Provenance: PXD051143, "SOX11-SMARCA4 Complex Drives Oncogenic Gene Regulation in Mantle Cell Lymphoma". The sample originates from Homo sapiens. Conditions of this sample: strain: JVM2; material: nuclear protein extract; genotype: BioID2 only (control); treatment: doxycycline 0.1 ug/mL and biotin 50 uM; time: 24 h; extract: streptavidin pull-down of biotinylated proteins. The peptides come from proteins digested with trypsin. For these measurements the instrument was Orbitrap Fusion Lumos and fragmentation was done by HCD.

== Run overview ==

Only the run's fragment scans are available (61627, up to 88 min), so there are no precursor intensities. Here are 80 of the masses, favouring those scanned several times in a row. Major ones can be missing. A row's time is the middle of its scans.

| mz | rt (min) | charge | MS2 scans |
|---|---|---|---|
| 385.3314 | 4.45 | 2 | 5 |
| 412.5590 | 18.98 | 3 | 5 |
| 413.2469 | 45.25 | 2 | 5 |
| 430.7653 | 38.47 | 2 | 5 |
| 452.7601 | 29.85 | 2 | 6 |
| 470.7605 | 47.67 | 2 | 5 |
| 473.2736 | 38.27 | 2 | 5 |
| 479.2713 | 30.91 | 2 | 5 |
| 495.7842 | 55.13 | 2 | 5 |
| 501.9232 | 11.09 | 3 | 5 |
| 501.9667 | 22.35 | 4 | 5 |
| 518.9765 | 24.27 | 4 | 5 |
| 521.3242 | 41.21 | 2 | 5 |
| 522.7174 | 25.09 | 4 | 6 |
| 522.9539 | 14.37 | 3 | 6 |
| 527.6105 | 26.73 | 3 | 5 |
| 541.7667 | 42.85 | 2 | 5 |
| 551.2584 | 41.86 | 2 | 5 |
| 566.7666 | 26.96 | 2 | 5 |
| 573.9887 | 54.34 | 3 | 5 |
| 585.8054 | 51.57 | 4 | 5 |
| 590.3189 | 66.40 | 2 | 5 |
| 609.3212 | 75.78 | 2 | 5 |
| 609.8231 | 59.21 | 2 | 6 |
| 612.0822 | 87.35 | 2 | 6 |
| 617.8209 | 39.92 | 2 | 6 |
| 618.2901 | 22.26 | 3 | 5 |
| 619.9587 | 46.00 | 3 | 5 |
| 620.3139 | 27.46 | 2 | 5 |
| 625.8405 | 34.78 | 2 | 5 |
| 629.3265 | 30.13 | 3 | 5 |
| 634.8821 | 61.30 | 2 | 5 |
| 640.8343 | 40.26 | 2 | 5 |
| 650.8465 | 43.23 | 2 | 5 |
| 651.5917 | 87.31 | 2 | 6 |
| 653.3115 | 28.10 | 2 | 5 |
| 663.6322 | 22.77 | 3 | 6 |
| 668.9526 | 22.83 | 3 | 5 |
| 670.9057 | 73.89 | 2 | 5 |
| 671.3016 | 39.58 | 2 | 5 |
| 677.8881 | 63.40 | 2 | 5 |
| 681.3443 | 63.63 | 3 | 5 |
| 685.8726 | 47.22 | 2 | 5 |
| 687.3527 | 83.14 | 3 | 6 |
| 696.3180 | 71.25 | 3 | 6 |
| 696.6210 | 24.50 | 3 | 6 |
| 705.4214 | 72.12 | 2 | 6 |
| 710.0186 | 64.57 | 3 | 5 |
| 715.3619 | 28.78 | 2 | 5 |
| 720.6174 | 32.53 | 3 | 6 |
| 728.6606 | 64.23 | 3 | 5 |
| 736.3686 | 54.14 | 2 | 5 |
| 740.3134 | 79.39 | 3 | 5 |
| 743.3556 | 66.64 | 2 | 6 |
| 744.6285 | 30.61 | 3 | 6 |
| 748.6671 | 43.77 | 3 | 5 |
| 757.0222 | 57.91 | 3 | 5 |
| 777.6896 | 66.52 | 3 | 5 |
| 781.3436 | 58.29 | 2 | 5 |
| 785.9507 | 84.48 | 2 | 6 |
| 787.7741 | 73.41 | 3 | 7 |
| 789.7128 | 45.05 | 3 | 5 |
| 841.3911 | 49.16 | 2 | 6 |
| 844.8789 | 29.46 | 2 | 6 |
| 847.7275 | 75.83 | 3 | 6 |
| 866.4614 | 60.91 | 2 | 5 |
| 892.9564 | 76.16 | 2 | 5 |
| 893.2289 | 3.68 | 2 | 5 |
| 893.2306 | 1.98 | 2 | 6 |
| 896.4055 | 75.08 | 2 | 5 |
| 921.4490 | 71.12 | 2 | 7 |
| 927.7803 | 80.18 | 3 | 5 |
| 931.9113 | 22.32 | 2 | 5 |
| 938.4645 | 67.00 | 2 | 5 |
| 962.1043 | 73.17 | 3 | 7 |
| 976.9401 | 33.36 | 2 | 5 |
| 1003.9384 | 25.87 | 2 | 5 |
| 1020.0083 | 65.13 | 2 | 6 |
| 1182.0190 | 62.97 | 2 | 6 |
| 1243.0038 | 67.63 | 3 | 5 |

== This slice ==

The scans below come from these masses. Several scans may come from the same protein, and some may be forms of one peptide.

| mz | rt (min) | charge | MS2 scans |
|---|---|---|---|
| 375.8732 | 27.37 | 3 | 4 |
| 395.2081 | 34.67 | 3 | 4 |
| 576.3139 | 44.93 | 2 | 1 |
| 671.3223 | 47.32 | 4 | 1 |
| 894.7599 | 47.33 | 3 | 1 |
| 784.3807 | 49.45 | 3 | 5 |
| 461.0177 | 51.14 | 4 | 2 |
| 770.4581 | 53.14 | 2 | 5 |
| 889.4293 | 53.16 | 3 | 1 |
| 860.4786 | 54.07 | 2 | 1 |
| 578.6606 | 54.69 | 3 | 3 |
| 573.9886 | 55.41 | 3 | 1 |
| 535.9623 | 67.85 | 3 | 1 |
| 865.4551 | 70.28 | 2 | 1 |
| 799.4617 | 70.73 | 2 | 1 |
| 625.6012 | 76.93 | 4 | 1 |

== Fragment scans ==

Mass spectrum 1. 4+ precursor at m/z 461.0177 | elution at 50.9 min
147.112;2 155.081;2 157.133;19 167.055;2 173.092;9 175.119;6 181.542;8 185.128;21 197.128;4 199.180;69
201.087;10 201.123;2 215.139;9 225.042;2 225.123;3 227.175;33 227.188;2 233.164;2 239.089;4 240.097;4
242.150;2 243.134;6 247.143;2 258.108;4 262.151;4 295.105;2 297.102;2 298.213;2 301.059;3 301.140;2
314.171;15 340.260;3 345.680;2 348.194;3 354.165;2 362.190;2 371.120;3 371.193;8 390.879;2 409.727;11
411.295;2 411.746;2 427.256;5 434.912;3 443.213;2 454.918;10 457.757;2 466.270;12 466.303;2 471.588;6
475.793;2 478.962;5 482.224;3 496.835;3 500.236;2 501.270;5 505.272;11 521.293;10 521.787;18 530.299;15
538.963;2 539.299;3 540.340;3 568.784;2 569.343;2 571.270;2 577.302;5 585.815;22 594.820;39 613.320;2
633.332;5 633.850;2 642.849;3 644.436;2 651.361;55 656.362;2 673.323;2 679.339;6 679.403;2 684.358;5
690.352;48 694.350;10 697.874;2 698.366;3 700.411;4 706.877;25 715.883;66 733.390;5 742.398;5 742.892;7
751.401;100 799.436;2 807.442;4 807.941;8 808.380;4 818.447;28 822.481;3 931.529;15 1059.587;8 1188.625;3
Matched peaks: {"175.119": "y1 +R", "262.151": "y2 +S", "505.272": "y4 +GK(+58.01)", "633.332": "y5 +Q", "690.352": "y6 +G", "345.680": "y6^2+", "818.447": "y7 +K", "409.727": "y7^2+", "931.529": "y8 +L", "466.270": "y8^2+", "1059.587": "y9 +Q", "530.299": "y9^2+", "1188.625": "y10 +E", "594.820": "y10^2+", "651.361": "y11^2+ +L", "715.883": "y12^2+ +E", "751.401": "y13^2+ +A", "501.270": "y13^3+", "807.941": "y14^2+ +L", "538.963": "y14^3+", "227.175": "b2 +IL", "340.260": "b3 +L", "411.295": "b4 +A", "540.340": "b5 +E", "673.323": "y6-NH3", "457.757": "y8-NH3^2+", "521.293": "y9-H2O^2+", "521.787": "y9-NH3^2+", "585.815": "y10-H2O^2+", "642.849": "y11-NH3^2+", "706.877": "y12-H2O^2+", "742.398": "y13-H2O^2+", "742.892": "y13-NH3^2+", "799.436": "y14-NH3^2+", "199.180": "a2", "157.133": "LA-CO internal", "173.092": "AE-CO internal", "185.128": "LA internal", "201.087": "AE internal", "215.139": "EL-CO internal", "225.123": "EL-H2O internal", "240.097": "EQ-H2O internal", "242.150": "QL internal", "243.134": "EL internal", "258.108": "EQ internal", "298.213": "LLA internal", "314.171": "LAE internal", "371.193": "LEQ internal", "427.256": "LLAE internal", "443.213": "AELE internal", "500.236": "ELEQ internal", "539.299": "y14^3+ iso1"}
Proposed peptides: {"ILLAELEQLKGQGK(+58.01)SR": "moderate"}
From: Vimentin (VIM, P08670), if the peptide is right

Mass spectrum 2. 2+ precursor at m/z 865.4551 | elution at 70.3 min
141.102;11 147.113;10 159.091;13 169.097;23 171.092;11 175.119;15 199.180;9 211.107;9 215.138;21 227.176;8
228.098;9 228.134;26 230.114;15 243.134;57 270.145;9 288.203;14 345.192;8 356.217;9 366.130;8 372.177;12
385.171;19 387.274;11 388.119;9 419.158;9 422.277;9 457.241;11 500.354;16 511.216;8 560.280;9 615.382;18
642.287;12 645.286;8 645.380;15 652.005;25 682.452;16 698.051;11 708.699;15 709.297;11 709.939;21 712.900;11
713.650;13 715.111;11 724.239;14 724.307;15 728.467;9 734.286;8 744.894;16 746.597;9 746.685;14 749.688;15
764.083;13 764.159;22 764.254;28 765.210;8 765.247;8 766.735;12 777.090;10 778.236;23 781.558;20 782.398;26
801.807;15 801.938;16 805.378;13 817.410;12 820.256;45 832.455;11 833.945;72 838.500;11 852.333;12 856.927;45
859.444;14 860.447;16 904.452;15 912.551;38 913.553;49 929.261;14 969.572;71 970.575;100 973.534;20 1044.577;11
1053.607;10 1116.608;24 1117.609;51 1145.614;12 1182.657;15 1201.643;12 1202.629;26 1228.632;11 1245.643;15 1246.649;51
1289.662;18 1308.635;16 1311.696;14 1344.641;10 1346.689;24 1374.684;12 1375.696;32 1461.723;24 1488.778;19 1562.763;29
Matched peaks: {"175.119": "y1 +R", "288.203": "y2 +L", "387.274": "y3 +V", "500.354": "y4 +L", "615.382": "y5 +D", "728.467": "y6 +L", "912.551": "y8 +PS", "969.572": "y9 +G", "1116.608": "y10 +M(+15.99)", "1245.643": "y11 +E", "1374.684": "y12 +E", "243.134": "b2 +IE", "356.217": "b3 +L", "1228.632": "y11-NH3", "215.138": "a2", "372.177": "ELE internal"}
Proposed peptides: {"IELEEM(+15.99)GPSLDLVLR": "very high"}
From: Ribosome production factor 2 homolog (RPF2, Q9H7B2)

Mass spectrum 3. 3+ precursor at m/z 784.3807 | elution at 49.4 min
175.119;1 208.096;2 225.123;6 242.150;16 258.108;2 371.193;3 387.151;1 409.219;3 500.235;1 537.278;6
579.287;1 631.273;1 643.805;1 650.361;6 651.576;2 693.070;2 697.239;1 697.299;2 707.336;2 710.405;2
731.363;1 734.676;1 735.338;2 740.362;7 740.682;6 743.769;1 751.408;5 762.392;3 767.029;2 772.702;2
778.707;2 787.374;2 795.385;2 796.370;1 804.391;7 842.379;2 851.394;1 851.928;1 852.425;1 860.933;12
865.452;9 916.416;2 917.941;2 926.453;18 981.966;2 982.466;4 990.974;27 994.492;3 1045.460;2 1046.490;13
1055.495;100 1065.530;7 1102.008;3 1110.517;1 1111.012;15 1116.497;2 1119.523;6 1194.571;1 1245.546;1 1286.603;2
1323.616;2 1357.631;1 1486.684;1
Matched peaks: {"175.119": "y1 +R", "409.219": "y3 +SF", "537.278": "y4 +Q", "650.361": "y5 +L", "751.408": "y6 +T", "865.452": "y7 +N", "994.492": "y8 +E", "1065.530": "y9 +A", "1194.571": "y10 +E", "1323.616": "y11 +E", "740.362": "y12^2+ +R", "804.391": "y13^2+ +Q", "860.933": "y14^2+ +L", "926.453": "y15^2+ +M", "990.974": "y16^2+ +E", "1055.495": "y17^2+ +E", "1119.523": "y18^2+ +Q", "242.150": "b2 +LQ", "371.193": "b3 +E", "500.235": "b4 +E", "631.273": "b5 +M", "579.287": "b9^2+", "1286.603": "b10 +E", "643.805": "b10^2+", "1357.631": "b11 +A", "1486.684": "b12 +E", "851.394": "b14^2+ +NT", "731.363": "y12-H2O^2+", "795.385": "y13-H2O^2+", "851.928": "y14-H2O^2+", "852.425": "y14-NH3^2+", "917.941": "y15-NH3^2+", "981.966": "y16-H2O^2+", "982.466": "y16-NH3^2+", "1046.490": "y17-H2O^2+", "1110.517": "y18-H2O^2+", "1111.012": "y18-NH3^2+", "225.123": "b2-NH3", "735.338": "b12-NH3^2+", "842.379": "b14-H2O^2+", "778.707": "precursor-NH3^3+", "258.108": "QE internal", "387.151": "QEE internal"}
Proposed peptides: {"LQEEMLQREEAENTLQSFR": "very high"}
From: Vimentin (VIM, P08670)

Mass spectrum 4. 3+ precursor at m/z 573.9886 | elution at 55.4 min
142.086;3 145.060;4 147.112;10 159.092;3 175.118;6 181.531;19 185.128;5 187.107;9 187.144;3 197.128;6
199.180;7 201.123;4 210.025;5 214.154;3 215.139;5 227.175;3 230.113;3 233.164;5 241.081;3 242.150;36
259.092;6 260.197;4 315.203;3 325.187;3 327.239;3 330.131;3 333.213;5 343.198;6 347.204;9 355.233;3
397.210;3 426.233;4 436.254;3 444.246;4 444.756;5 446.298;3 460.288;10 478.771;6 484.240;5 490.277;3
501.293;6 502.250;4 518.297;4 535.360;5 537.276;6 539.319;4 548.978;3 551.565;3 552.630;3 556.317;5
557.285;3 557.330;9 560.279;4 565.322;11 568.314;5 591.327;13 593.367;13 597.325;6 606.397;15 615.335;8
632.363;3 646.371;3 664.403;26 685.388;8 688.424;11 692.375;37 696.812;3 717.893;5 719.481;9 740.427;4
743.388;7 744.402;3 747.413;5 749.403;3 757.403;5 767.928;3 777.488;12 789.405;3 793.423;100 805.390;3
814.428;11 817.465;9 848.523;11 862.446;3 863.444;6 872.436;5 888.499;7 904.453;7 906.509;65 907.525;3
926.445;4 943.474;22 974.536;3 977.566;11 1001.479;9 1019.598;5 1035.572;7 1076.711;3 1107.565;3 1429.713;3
Matched peaks: {"147.112": "y1 +K", "333.213": "y2 +K(+58.01)", "446.298": "y3 +L", "593.367": "y4 +F", "664.403": "y5 +A", "777.488": "y6 +I", "1035.572": "y8 +EE", "444.246": "b4", "557.330": "b5 +L", "685.388": "b6 +Q", "343.198": "b6^2+", "814.428": "b7 +E", "943.474": "b8 +E", "315.203": "y2-H2O", "215.139": "y3-NH3^2+", "426.233": "b4-H2O", "539.319": "b5-H2O", "926.445": "b8-NH3", "568.314": "precursor-NH3^3+", "518.297": "AFLK(+58.01) internal"}
Proposed peptides: {"KVESLQEEIAFLK(+58.01)K": "moderate"}
From: Vimentin (VIM, P08670), if the peptide is right

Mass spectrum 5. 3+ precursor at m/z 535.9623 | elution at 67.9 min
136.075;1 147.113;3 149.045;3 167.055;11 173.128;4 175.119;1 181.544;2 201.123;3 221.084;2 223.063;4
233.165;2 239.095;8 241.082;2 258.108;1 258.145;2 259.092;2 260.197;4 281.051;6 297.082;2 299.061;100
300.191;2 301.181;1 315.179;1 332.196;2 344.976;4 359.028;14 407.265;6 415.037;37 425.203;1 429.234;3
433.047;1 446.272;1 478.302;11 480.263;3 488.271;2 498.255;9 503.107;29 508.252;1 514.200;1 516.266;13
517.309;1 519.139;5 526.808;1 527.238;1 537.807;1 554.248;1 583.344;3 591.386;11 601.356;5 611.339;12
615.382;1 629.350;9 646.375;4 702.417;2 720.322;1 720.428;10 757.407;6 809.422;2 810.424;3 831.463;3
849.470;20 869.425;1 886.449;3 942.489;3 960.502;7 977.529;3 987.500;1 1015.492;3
Matched peaks: {"147.113": "y1 +K", "260.197": "y2 +L", "407.265": "y3 +F", "478.302": "y4 +A", "591.386": "y5 +I", "720.428": "y6 +E", "849.470": "y7 +E", "977.529": "y8 +Q", "300.191": "b2 +K(+72.02)V", "429.234": "b3 +E", "516.266": "b4 +S", "629.350": "b5 +L", "315.179": "b5^2+", "757.407": "b6 +Q", "886.449": "b7 +E", "1015.492": "b8 +E", "508.252": "b8^2+", "702.417": "y6-H2O", "831.463": "y7-H2O", "960.502": "y8-NH3", "480.263": "y8-H2O^2+", "498.255": "b4-H2O", "611.339": "b5-H2O", "869.425": "b7-NH3", "173.128": "a1", "488.271": "a4", "601.356": "a5", "987.500": "a8", "332.196": "IAF internal"}
Proposed peptides: {"K(+72.02)VESLQEEIAFLK": "moderate"}
From: Vimentin (VIM, P08670), if the peptide is right

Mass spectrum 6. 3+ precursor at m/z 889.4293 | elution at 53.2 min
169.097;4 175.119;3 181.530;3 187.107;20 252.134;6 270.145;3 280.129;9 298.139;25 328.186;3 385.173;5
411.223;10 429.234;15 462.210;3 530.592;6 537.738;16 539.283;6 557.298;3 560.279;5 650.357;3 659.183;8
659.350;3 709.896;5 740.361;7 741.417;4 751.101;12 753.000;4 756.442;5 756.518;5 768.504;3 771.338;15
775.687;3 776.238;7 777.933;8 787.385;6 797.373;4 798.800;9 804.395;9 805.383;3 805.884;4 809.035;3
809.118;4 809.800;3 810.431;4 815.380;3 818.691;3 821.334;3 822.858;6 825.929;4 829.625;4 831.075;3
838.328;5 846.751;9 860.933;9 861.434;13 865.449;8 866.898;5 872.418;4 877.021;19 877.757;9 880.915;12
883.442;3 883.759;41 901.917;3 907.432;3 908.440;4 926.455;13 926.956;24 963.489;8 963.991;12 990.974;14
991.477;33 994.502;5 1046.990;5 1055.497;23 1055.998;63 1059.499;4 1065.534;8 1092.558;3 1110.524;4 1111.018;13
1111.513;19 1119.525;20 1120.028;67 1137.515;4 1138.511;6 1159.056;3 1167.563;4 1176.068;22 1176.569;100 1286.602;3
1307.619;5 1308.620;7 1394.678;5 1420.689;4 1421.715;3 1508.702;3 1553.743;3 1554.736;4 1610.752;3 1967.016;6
Against scan 3, the neutral mass is about 315.15 Da heavier. Shared peaks include scan 3's y9, y12^2+, y13^2+, y14^2+, y15^2+, y16^2+, y17^2+ and y18^2+. Shifted by that mass: scan 3's b2 to 557.298 (b4 here), b4 to 815.380 (b6 here).
Matched peaks: {"175.119": "y1 +R", "650.357": "y5", "865.449": "y7 +NT", "994.502": "y8 +E", "1065.534": "y9 +A", "740.361": "y12^2+ +REE", "804.395": "y13^2+ +Q", "860.933": "y14^2+ +L", "926.455": "y15^2+ +M", "990.974": "y16^2+ +E", "1055.497": "y17^2+ +E", "1119.525": "y18^2+ +Q", "1176.068": "y19^2+ +L", "429.234": "b3 +EK(+58.01)L", "557.298": "b4 +Q", "815.380": "b6 +EE", "1059.499": "b8 +ML", "1176.569": "y10-H2O", "1046.990": "y17-NH3^2+", "1110.524": "y18-H2O^2+", "1111.018": "y18-NH3^2+", "1167.563": "y19-NH3^2+", "298.139": "b2-H2O", "411.223": "b3-H2O", "539.283": "b4-H2O", "270.145": "b4-H2O^2+", "797.373": "b6-H2O", "787.385": "a6", "883.759": "precursor-NH3^3+", "861.434": "y14^2+ iso1", "926.956": "y15^2+ iso1", "991.477": "y16^2+ iso1", "1111.513": "y18-NH3^2+ iso1"}
Proposed peptides: {"EK(+58.01)LQEEMLQREEAENTLQSFR": "moderate"}
From: Vimentin (VIM, P08670), if the peptide is right

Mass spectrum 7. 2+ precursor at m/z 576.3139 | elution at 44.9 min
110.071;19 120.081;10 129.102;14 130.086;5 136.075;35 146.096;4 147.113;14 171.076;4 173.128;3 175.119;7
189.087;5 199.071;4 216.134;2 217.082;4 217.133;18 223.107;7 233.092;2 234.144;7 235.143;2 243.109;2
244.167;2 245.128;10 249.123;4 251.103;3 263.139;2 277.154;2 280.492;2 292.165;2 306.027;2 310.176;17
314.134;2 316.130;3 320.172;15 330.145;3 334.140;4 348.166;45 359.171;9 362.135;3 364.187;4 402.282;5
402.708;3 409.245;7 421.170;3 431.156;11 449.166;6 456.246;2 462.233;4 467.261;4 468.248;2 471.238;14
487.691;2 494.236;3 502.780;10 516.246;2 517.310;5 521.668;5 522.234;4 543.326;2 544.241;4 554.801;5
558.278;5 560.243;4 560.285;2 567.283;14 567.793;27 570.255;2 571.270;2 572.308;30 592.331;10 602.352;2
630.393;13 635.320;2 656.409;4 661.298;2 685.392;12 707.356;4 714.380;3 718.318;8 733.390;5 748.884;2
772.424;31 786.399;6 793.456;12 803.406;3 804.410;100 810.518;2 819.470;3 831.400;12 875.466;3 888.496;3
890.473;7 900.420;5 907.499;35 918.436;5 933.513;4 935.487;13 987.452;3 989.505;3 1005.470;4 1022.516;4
Matched peaks: {"175.119": "y1 +R", "402.282": "y3 +KV", "517.310": "y4 +D", "630.393": "y5 +I", "793.456": "y6 +Y", "907.499": "y7 +N", "245.128": "b2 +(+26.02)-FA", "359.171": "b3 +N", "522.234": "b4 +Y", "635.320": "b5 +I", "890.473": "y7-NH3", "146.096": "a1", "217.133": "a2", "494.236": "a4", "462.233": "ANYI internal", "120.081": "imm. F", "136.075": "imm. Y"}
Proposed peptides: {"(+26.02)-FANYIDKVR": "low"}
From: Vimentin (VIM, P08670), if the peptide is right

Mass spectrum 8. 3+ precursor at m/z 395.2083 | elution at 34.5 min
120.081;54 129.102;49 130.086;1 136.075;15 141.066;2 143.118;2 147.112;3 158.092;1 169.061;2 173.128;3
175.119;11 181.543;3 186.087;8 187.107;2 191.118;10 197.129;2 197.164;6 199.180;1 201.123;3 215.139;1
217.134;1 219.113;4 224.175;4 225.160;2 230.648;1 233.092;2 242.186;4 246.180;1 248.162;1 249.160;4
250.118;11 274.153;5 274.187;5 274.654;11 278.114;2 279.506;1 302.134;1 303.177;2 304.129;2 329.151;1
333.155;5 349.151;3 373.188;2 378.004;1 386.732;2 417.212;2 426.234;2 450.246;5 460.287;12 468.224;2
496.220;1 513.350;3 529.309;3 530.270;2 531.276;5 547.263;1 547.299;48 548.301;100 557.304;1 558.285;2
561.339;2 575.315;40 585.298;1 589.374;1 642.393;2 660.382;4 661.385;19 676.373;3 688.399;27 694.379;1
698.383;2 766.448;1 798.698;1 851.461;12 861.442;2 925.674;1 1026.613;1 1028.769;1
Matched peaks: {"175.119": "y1 +R", "274.187": "y2 +V", "460.287": "y3 +K(+58.01)", "230.648": "y3^2+", "575.315": "y4 +D", "688.399": "y5 +I", "851.461": "y6 +Y", "426.234": "y6^2+", "219.113": "b2 +FA", "333.155": "b3 +N", "496.220": "b4 +Y", "158.092": "y1-NH3", "557.304": "y4-H2O", "558.285": "y4-NH3", "191.118": "a2", "468.224": "a4", "349.151": "ANY internal", "120.081": "imm. F", "136.075": "imm. Y"}
Proposed peptides: {"FANYIDK(+58.01)VR": "moderate"}
From: Vimentin (VIM, P08670), if the peptide is right

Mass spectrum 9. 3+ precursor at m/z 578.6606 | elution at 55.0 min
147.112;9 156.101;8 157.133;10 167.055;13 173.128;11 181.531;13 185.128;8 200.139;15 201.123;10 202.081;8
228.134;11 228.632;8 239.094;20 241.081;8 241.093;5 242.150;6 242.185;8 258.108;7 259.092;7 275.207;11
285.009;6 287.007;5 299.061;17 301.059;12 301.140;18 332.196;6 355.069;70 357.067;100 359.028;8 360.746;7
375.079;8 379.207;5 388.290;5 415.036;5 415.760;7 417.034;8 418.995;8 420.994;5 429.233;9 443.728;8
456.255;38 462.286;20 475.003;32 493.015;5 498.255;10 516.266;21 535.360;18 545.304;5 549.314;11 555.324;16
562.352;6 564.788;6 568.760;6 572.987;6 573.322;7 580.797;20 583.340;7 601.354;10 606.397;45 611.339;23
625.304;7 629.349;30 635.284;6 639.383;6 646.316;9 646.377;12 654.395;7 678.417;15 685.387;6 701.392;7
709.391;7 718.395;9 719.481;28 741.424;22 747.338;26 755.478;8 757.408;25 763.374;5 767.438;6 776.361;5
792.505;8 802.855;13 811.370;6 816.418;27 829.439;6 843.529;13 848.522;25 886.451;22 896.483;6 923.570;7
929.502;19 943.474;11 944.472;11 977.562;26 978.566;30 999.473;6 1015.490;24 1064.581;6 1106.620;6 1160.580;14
Matched peaks: -
Proposed peptides: no reliable match

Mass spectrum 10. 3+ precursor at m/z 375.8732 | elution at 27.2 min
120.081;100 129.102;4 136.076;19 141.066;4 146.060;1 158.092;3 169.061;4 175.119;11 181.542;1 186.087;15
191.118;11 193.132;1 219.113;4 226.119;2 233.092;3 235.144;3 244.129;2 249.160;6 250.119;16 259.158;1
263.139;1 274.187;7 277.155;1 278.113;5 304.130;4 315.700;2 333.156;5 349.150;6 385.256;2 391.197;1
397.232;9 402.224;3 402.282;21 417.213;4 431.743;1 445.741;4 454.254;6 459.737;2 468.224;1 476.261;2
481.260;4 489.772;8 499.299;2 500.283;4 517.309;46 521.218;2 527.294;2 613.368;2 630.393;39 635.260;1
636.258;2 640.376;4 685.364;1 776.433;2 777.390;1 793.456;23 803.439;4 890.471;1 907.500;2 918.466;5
Matched peaks: {"175.119": "y1 +R", "274.187": "y2 +V", "402.282": "y3 +K", "517.309": "y4 +D", "259.158": "y4^2+", "630.393": "y5 +I", "315.700": "y5^2+", "793.456": "y6 +Y", "397.232": "y6^2+", "907.500": "y7 +N", "454.254": "y7^2+", "489.772": "y8^2+ +A", "219.113": "b2 +FA", "333.156": "b3 +N", "158.092": "y1-NH3", "385.256": "y3-NH3", "193.132": "y3-NH3^2+", "499.299": "y4-H2O", "500.283": "y4-NH3", "613.368": "y5-NH3", "776.433": "y6-NH3", "890.471": "y7-NH3", "445.741": "y7-NH3^2+", "481.260": "y8-NH3^2+", "191.118": "a2", "186.087": "AN internal", "244.129": "DK internal", "249.160": "YI-CO internal", "250.119": "NY-CO internal", "277.155": "YI internal", "278.113": "NY internal", "349.150": "ANY internal", "391.197": "NYI internal", "120.081": "imm. F", "136.076": "imm. Y"}
Proposed peptides: {"FANYIDKVR": "very high"}
From: Vimentin (VIM, P08670)

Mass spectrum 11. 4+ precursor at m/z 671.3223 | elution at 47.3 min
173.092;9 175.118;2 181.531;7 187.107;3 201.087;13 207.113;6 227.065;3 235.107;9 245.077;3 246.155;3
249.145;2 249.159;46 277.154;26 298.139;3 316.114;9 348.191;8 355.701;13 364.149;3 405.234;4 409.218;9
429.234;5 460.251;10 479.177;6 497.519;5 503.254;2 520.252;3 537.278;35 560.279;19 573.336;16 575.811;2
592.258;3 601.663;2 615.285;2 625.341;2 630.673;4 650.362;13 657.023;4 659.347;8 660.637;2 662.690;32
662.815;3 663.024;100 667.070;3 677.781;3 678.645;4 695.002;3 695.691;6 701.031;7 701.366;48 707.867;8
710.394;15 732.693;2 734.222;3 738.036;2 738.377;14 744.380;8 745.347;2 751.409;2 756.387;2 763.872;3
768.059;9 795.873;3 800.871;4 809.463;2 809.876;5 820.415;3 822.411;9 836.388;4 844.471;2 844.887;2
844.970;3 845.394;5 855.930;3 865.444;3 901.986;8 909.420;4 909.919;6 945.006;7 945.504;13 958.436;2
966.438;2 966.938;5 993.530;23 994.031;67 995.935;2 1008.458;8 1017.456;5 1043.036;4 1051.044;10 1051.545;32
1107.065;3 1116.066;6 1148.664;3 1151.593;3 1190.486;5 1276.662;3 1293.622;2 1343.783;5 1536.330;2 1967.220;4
Matched peaks: {"175.118": "y1 +R", "409.218": "y3 +SF", "537.278": "y4 +Q", "650.362": "y5 +L", "751.409": "y6 +T", "865.444": "y7 +N", "429.234": "b3 +EK(+58.01)L", "844.887": "b13^2+", "909.420": "b14^2+ +E", "966.438": "b15^2+ +N", "520.252": "y4-NH3", "795.873": "y13-NH3^2+", "298.139": "b2-H2O", "800.871": "b12-NH3^2+", "836.388": "b13-NH3^2+", "1008.458": "b16-NH3^2+", "667.070": "precursor-NH3^4+", "909.919": "b14^2+ iso1", "966.938": "b15^2+ iso1"}
Proposed peptides: {"EK(+58.01)LQEEM(+15.99)LQREEAENTLQSFR": "low"}
From: Vimentin (VIM, P08670), if the peptide is right

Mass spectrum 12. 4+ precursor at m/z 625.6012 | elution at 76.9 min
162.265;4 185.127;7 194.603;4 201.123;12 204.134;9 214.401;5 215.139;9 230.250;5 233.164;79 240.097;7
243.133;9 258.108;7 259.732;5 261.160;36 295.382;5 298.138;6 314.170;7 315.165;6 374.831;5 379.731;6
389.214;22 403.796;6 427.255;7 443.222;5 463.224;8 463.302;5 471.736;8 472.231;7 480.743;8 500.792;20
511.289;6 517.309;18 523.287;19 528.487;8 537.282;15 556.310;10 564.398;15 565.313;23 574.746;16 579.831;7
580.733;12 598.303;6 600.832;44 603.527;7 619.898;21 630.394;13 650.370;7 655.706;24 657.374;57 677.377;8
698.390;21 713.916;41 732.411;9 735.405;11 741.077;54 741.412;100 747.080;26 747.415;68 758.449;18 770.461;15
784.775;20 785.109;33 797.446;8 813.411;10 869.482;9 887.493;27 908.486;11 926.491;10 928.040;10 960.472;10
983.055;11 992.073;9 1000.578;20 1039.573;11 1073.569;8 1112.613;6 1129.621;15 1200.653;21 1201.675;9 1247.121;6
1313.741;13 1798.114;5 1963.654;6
Matched peaks: {"204.134": "y2 +GK", "389.214": "y4 +GQ", "517.309": "y5 +K", "630.394": "y6 +L", "758.449": "y7 +Q", "379.731": "y7^2+", "887.493": "y8 +E", "1000.578": "y9 +L", "500.792": "y9^2+", "1129.621": "y10 +E", "565.313": "y10^2+", "1200.653": "y11 +A", "600.832": "y11^2+", "1313.741": "y12 +L", "657.374": "y12^2+", "713.916": "y13^2+ +L", "770.461": "y14^2+ +I", "747.080": "y19^3+", "784.775": "y20^3+ +L", "261.160": "b2 +FL", "960.472": "b7", "480.743": "b7^2+", "1073.569": "b8 +I", "537.282": "b8^2+", "650.370": "b10^2+ +LL", "315.165": "y3-NH3", "869.482": "y8-H2O", "556.310": "y10-H2O^2+", "471.736": "b7-H2O^2+", "472.231": "b7-NH3^2+", "677.377": "b11-NH3^2+", "926.491": "b15-H2O^2+", "233.164": "a2", "185.127": "LA internal", "215.139": "LE-CO internal", "240.097": "EQ-H2O internal", "243.133": "LE internal", "258.108": "EQ internal", "314.170": "LAE internal", "427.255": "LLAE internal", "443.222": "QNK(+72.02) internal", "747.415": "y19^3+ iso1", "785.109": "y20^3+ iso1"}
Proposed peptides: {"FLEQQNK(+72.02)ILLAELEQLKGQGK": "moderate"}
From: Vimentin (VIM, P08670), if the peptide is right

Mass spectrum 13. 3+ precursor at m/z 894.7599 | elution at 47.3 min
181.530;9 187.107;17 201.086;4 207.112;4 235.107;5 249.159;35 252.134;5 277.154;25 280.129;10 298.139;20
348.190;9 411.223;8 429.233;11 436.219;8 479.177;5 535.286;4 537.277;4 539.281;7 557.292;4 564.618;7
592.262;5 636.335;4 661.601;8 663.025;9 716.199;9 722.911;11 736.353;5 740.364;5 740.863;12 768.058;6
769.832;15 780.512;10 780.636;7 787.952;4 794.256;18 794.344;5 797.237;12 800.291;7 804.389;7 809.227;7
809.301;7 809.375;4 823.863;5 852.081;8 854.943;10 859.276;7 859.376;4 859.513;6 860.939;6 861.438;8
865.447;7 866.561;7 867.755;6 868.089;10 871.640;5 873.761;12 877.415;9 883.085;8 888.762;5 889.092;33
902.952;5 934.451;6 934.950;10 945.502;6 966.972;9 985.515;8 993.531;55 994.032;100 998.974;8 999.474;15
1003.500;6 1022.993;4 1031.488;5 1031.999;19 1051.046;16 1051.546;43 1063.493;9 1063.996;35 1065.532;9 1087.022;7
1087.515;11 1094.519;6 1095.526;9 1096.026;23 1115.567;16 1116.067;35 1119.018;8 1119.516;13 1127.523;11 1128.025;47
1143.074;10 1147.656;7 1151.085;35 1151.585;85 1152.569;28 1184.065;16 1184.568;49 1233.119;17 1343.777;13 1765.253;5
Matched peaks: {"537.277": "y4", "865.447": "y7 +NTL", "1065.532": "y9 +AE", "740.364": "y12^2+ +REE", "804.389": "y13^2+ +Q", "860.939": "y14^2+ +L", "934.451": "y15^2+ +M(+15.99)", "998.974": "y16^2+ +E", "1063.493": "y17^2+ +E", "1127.523": "y18^2+ +Q", "1184.065": "y19^2+ +L", "429.233": "b3 +EK(+58.01)L", "557.292": "b4 +Q", "809.375": "b12^2+", "966.972": "y16-CH4SO^2+", "1031.488": "y17-CH4SO^2+", "1095.526": "y18-CH4SO^2+", "1119.018": "y18-NH3^2+", "298.139": "b2-H2O", "411.223": "b3-H2O", "539.281": "b4-H2O", "888.762": "precursor-H2O^3+", "889.092": "precursor-NH3^3+", "861.438": "y14^2+ iso1", "934.950": "y15^2+ iso1", "999.474": "y16^2+ iso1", "1096.026": "y18-CH4SO^2+ iso1", "1119.516": "y18-NH3^2+ iso1"}
Proposed peptides: {"EK(+58.01)LQEEM(+15.99)LQREEAENTLQSFR": "low"}
From: Vimentin (VIM, P08670), if the peptide is right

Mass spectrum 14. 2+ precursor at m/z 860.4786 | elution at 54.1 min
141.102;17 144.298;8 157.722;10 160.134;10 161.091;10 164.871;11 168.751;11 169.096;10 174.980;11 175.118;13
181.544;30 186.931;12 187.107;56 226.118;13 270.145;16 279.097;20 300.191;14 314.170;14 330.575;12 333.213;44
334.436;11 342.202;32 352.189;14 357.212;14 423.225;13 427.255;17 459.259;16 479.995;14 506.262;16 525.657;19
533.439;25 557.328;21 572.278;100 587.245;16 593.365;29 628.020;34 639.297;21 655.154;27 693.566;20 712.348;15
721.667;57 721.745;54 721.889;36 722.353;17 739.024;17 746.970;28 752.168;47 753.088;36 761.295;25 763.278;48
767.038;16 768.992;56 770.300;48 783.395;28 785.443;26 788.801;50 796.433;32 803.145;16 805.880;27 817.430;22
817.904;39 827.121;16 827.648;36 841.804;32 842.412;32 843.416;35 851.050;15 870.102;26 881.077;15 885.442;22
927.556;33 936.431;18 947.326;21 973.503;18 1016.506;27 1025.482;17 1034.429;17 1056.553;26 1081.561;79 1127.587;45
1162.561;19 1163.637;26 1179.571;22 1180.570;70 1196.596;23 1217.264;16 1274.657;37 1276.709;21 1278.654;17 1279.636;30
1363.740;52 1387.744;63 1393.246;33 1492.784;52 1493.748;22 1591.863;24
Matched peaks: {"333.213": "y2 +K(+58.01)K", "593.365": "y4 +FL", "1163.637": "y9", "1276.709": "y10 +L", "1363.740": "y11 +S", "1492.784": "y12 +E", "1591.863": "y13 +V", "796.433": "y13^2+", "357.212": "b3 +KVE", "557.328": "b5 +SL", "1056.553": "b9", "1127.587": "b10 +A", "1274.657": "b11 +F", "1387.744": "b12 +L"}
Proposed peptides: {"KVESLQEEIAFLK(+58.01)K": "moderate", "KVESLQEEIAFLKK(+58.01)": "very low"}
From: Vimentin (VIM, P08670), if the peptide is right

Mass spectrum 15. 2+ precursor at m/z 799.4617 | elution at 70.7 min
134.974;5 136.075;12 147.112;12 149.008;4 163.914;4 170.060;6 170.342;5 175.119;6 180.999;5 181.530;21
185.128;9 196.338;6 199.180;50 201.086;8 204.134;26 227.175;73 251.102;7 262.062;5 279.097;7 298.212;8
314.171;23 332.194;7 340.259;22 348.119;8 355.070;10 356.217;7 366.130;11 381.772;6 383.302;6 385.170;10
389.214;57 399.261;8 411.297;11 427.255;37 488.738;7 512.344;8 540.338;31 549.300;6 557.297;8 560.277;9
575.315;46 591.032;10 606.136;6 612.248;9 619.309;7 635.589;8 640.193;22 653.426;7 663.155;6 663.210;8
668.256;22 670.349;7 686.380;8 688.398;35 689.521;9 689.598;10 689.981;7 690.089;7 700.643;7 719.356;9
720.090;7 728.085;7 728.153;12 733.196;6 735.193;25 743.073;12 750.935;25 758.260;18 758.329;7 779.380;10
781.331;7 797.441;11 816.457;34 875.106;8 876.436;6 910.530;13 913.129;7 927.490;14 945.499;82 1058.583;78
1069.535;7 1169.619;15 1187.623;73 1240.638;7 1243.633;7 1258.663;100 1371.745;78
Matched peaks: {"147.112": "y1 +K", "204.134": "y2 +G", "332.194": "y3 +Q", "389.214": "y4 +G", "575.315": "y5 +K(+58.01)", "688.398": "y6 +L", "816.457": "y7 +Q", "945.499": "y8 +E", "1058.583": "y9 +L", "1187.623": "y10 +E", "1258.663": "y11 +A", "1371.745": "y12 +L", "686.380": "y12^2+", "227.175": "b2 +IL", "340.259": "b3 +L", "411.297": "b4 +A", "540.338": "b5 +E", "653.426": "b6 +L", "910.530": "b8 +EQ", "927.490": "y8-H2O", "1169.619": "y10-H2O", "199.180": "a2", "383.302": "a4", "512.344": "a5", "185.128": "LA internal", "201.086": "AE internal", "298.212": "LLA internal", "314.171": "LAE internal", "427.255": "LLAE internal"}
Proposed peptides: {"ILLAELEQLK(+58.01)GQGK": "moderate"}
From: Vimentin (VIM, P08670), if the peptide is right

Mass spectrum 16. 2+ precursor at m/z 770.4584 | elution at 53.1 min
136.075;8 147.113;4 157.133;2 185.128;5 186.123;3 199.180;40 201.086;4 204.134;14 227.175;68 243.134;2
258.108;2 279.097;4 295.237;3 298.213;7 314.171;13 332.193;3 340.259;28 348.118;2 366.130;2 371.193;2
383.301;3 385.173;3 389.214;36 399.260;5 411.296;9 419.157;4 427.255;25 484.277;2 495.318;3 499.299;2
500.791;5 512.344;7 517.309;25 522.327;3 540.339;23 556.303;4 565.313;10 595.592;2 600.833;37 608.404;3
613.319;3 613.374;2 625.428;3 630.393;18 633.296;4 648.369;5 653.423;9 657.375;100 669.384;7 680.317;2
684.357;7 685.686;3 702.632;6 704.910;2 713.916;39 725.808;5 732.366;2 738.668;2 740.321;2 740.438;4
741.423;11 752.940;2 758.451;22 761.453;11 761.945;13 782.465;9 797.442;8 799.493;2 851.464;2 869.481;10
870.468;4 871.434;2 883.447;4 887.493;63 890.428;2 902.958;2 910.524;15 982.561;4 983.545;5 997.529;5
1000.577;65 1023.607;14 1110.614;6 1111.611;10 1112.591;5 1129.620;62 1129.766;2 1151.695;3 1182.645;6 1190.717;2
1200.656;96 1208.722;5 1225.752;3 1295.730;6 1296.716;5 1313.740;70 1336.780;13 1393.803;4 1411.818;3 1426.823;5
Matched peaks: {"147.113": "y1 +K", "204.134": "y2 +G", "332.193": "y3 +Q", "389.214": "y4 +G", "517.309": "y5 +K", "630.393": "y6 +L", "758.451": "y7 +Q", "887.493": "y8 +E", "1000.577": "y9 +L", "500.791": "y9^2+", "1129.620": "y10 +E", "565.313": "y10^2+", "1200.656": "y11 +A", "600.833": "y11^2+", "1313.740": "y12 +L", "657.375": "y12^2+", "1426.823": "y13 +L", "713.916": "y13^2+", "227.175": "b2 +IL", "340.259": "b3 +L", "411.296": "b4 +A", "540.339": "b5 +E", "653.423": "b6 +L", "782.465": "b7 +E", "910.524": "b8 +Q", "1023.607": "b9 +L", "1151.695": "b10 +K", "1208.722": "b11 +G", "1336.780": "b12 +Q", "1393.803": "b13 +G", "186.123": "y2-H2O", "741.423": "y7-NH3", "869.481": "y8-H2O", "870.468": "y8-NH3", "982.561": "y9-H2O", "983.545": "y9-NH3", "1111.611": "y10-H2O", "1112.591": "y10-NH3", "556.303": "y10-H2O^2+", "1182.645": "y11-H2O", "1295.730": "y12-H2O", "1296.716": "y12-NH3", "648.369": "y12-H2O^2+", "704.910": "y13-H2O^2+", "522.327": "b5-H2O", "1190.717": "b11-H2O", "199.180": "a2", "383.301": "a4", "512.344": "a5", "625.428": "a6", "761.453": "precursor-H2O^2+", "761.945": "precursor-NH3^2+", "157.133": "LA-CO internal", "185.128": "LA internal", "201.086": "AE internal", "243.134": "EL internal", "258.108": "EQ internal", "298.213": "LLA internal", "314.171": "LAE internal", "371.193": "LEQ internal", "427.255": "LLAE internal", "484.277": "LEQL internal"}
Proposed peptides: {"ILLAELEQLKGQGK": "very high"}
From: Vimentin (VIM, P08670)

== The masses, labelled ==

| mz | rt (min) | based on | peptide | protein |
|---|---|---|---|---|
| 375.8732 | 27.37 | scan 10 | FANYIDKVR | VIM |
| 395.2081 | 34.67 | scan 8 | FANYIDK(+58.01)VR (uncertain) | VIM, if the peptide is right |
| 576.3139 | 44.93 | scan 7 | (+26.02)-FANYIDKVR (only a guess) | VIM, if the peptide is right |
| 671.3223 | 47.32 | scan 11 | EK(+58.01)LQEEM(+15.99)LQREEAENTLQSFR (only a guess) | VIM, if the peptide is right |
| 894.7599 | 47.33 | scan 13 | EK(+58.01)LQEEM(+15.99)LQREEAENTLQSFR (only a guess) | VIM, if the peptide is right |
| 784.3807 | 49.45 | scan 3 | LQEEMLQREEAENTLQSFR | VIM |
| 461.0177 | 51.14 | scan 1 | ILLAELEQLKGQGK(+58.01)SR (uncertain) | VIM, if the peptide is right |
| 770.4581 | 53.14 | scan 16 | ILLAELEQLKGQGK | VIM |
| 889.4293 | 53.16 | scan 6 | EK(+58.01)LQEEMLQREEAENTLQSFR (uncertain) | VIM, if the peptide is right |
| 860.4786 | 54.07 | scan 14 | KVESLQEEIAFLK(+58.01)K (uncertain) | VIM, if the peptide is right |
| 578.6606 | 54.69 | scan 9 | unknown | - |
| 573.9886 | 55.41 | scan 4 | KVESLQEEIAFLK(+58.01)K (uncertain) | VIM, if the peptide is right |
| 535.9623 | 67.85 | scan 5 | K(+72.02)VESLQEEIAFLK (uncertain) | VIM, if the peptide is right |
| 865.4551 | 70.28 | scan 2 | IELEEM(+15.99)GPSLDLVLR | RPF2 |
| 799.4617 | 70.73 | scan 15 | ILLAELEQLK(+58.01)GQGK (uncertain) | VIM, if the peptide is right |
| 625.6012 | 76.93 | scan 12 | FLEQQNK(+72.02)ILLAELEQLKGQGK (uncertain) | VIM, if the peptide is right |

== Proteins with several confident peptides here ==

- Scans 3, 10 and 16: 3 peptides of Vimentin (VIM, P08670). These scans cover residues 114-122, 130-143 and 189-207 of its 466 residues. Scans 1, 4, 5, 6, 7, 8, 11, 12, 13, 14 and 15 may belong here too.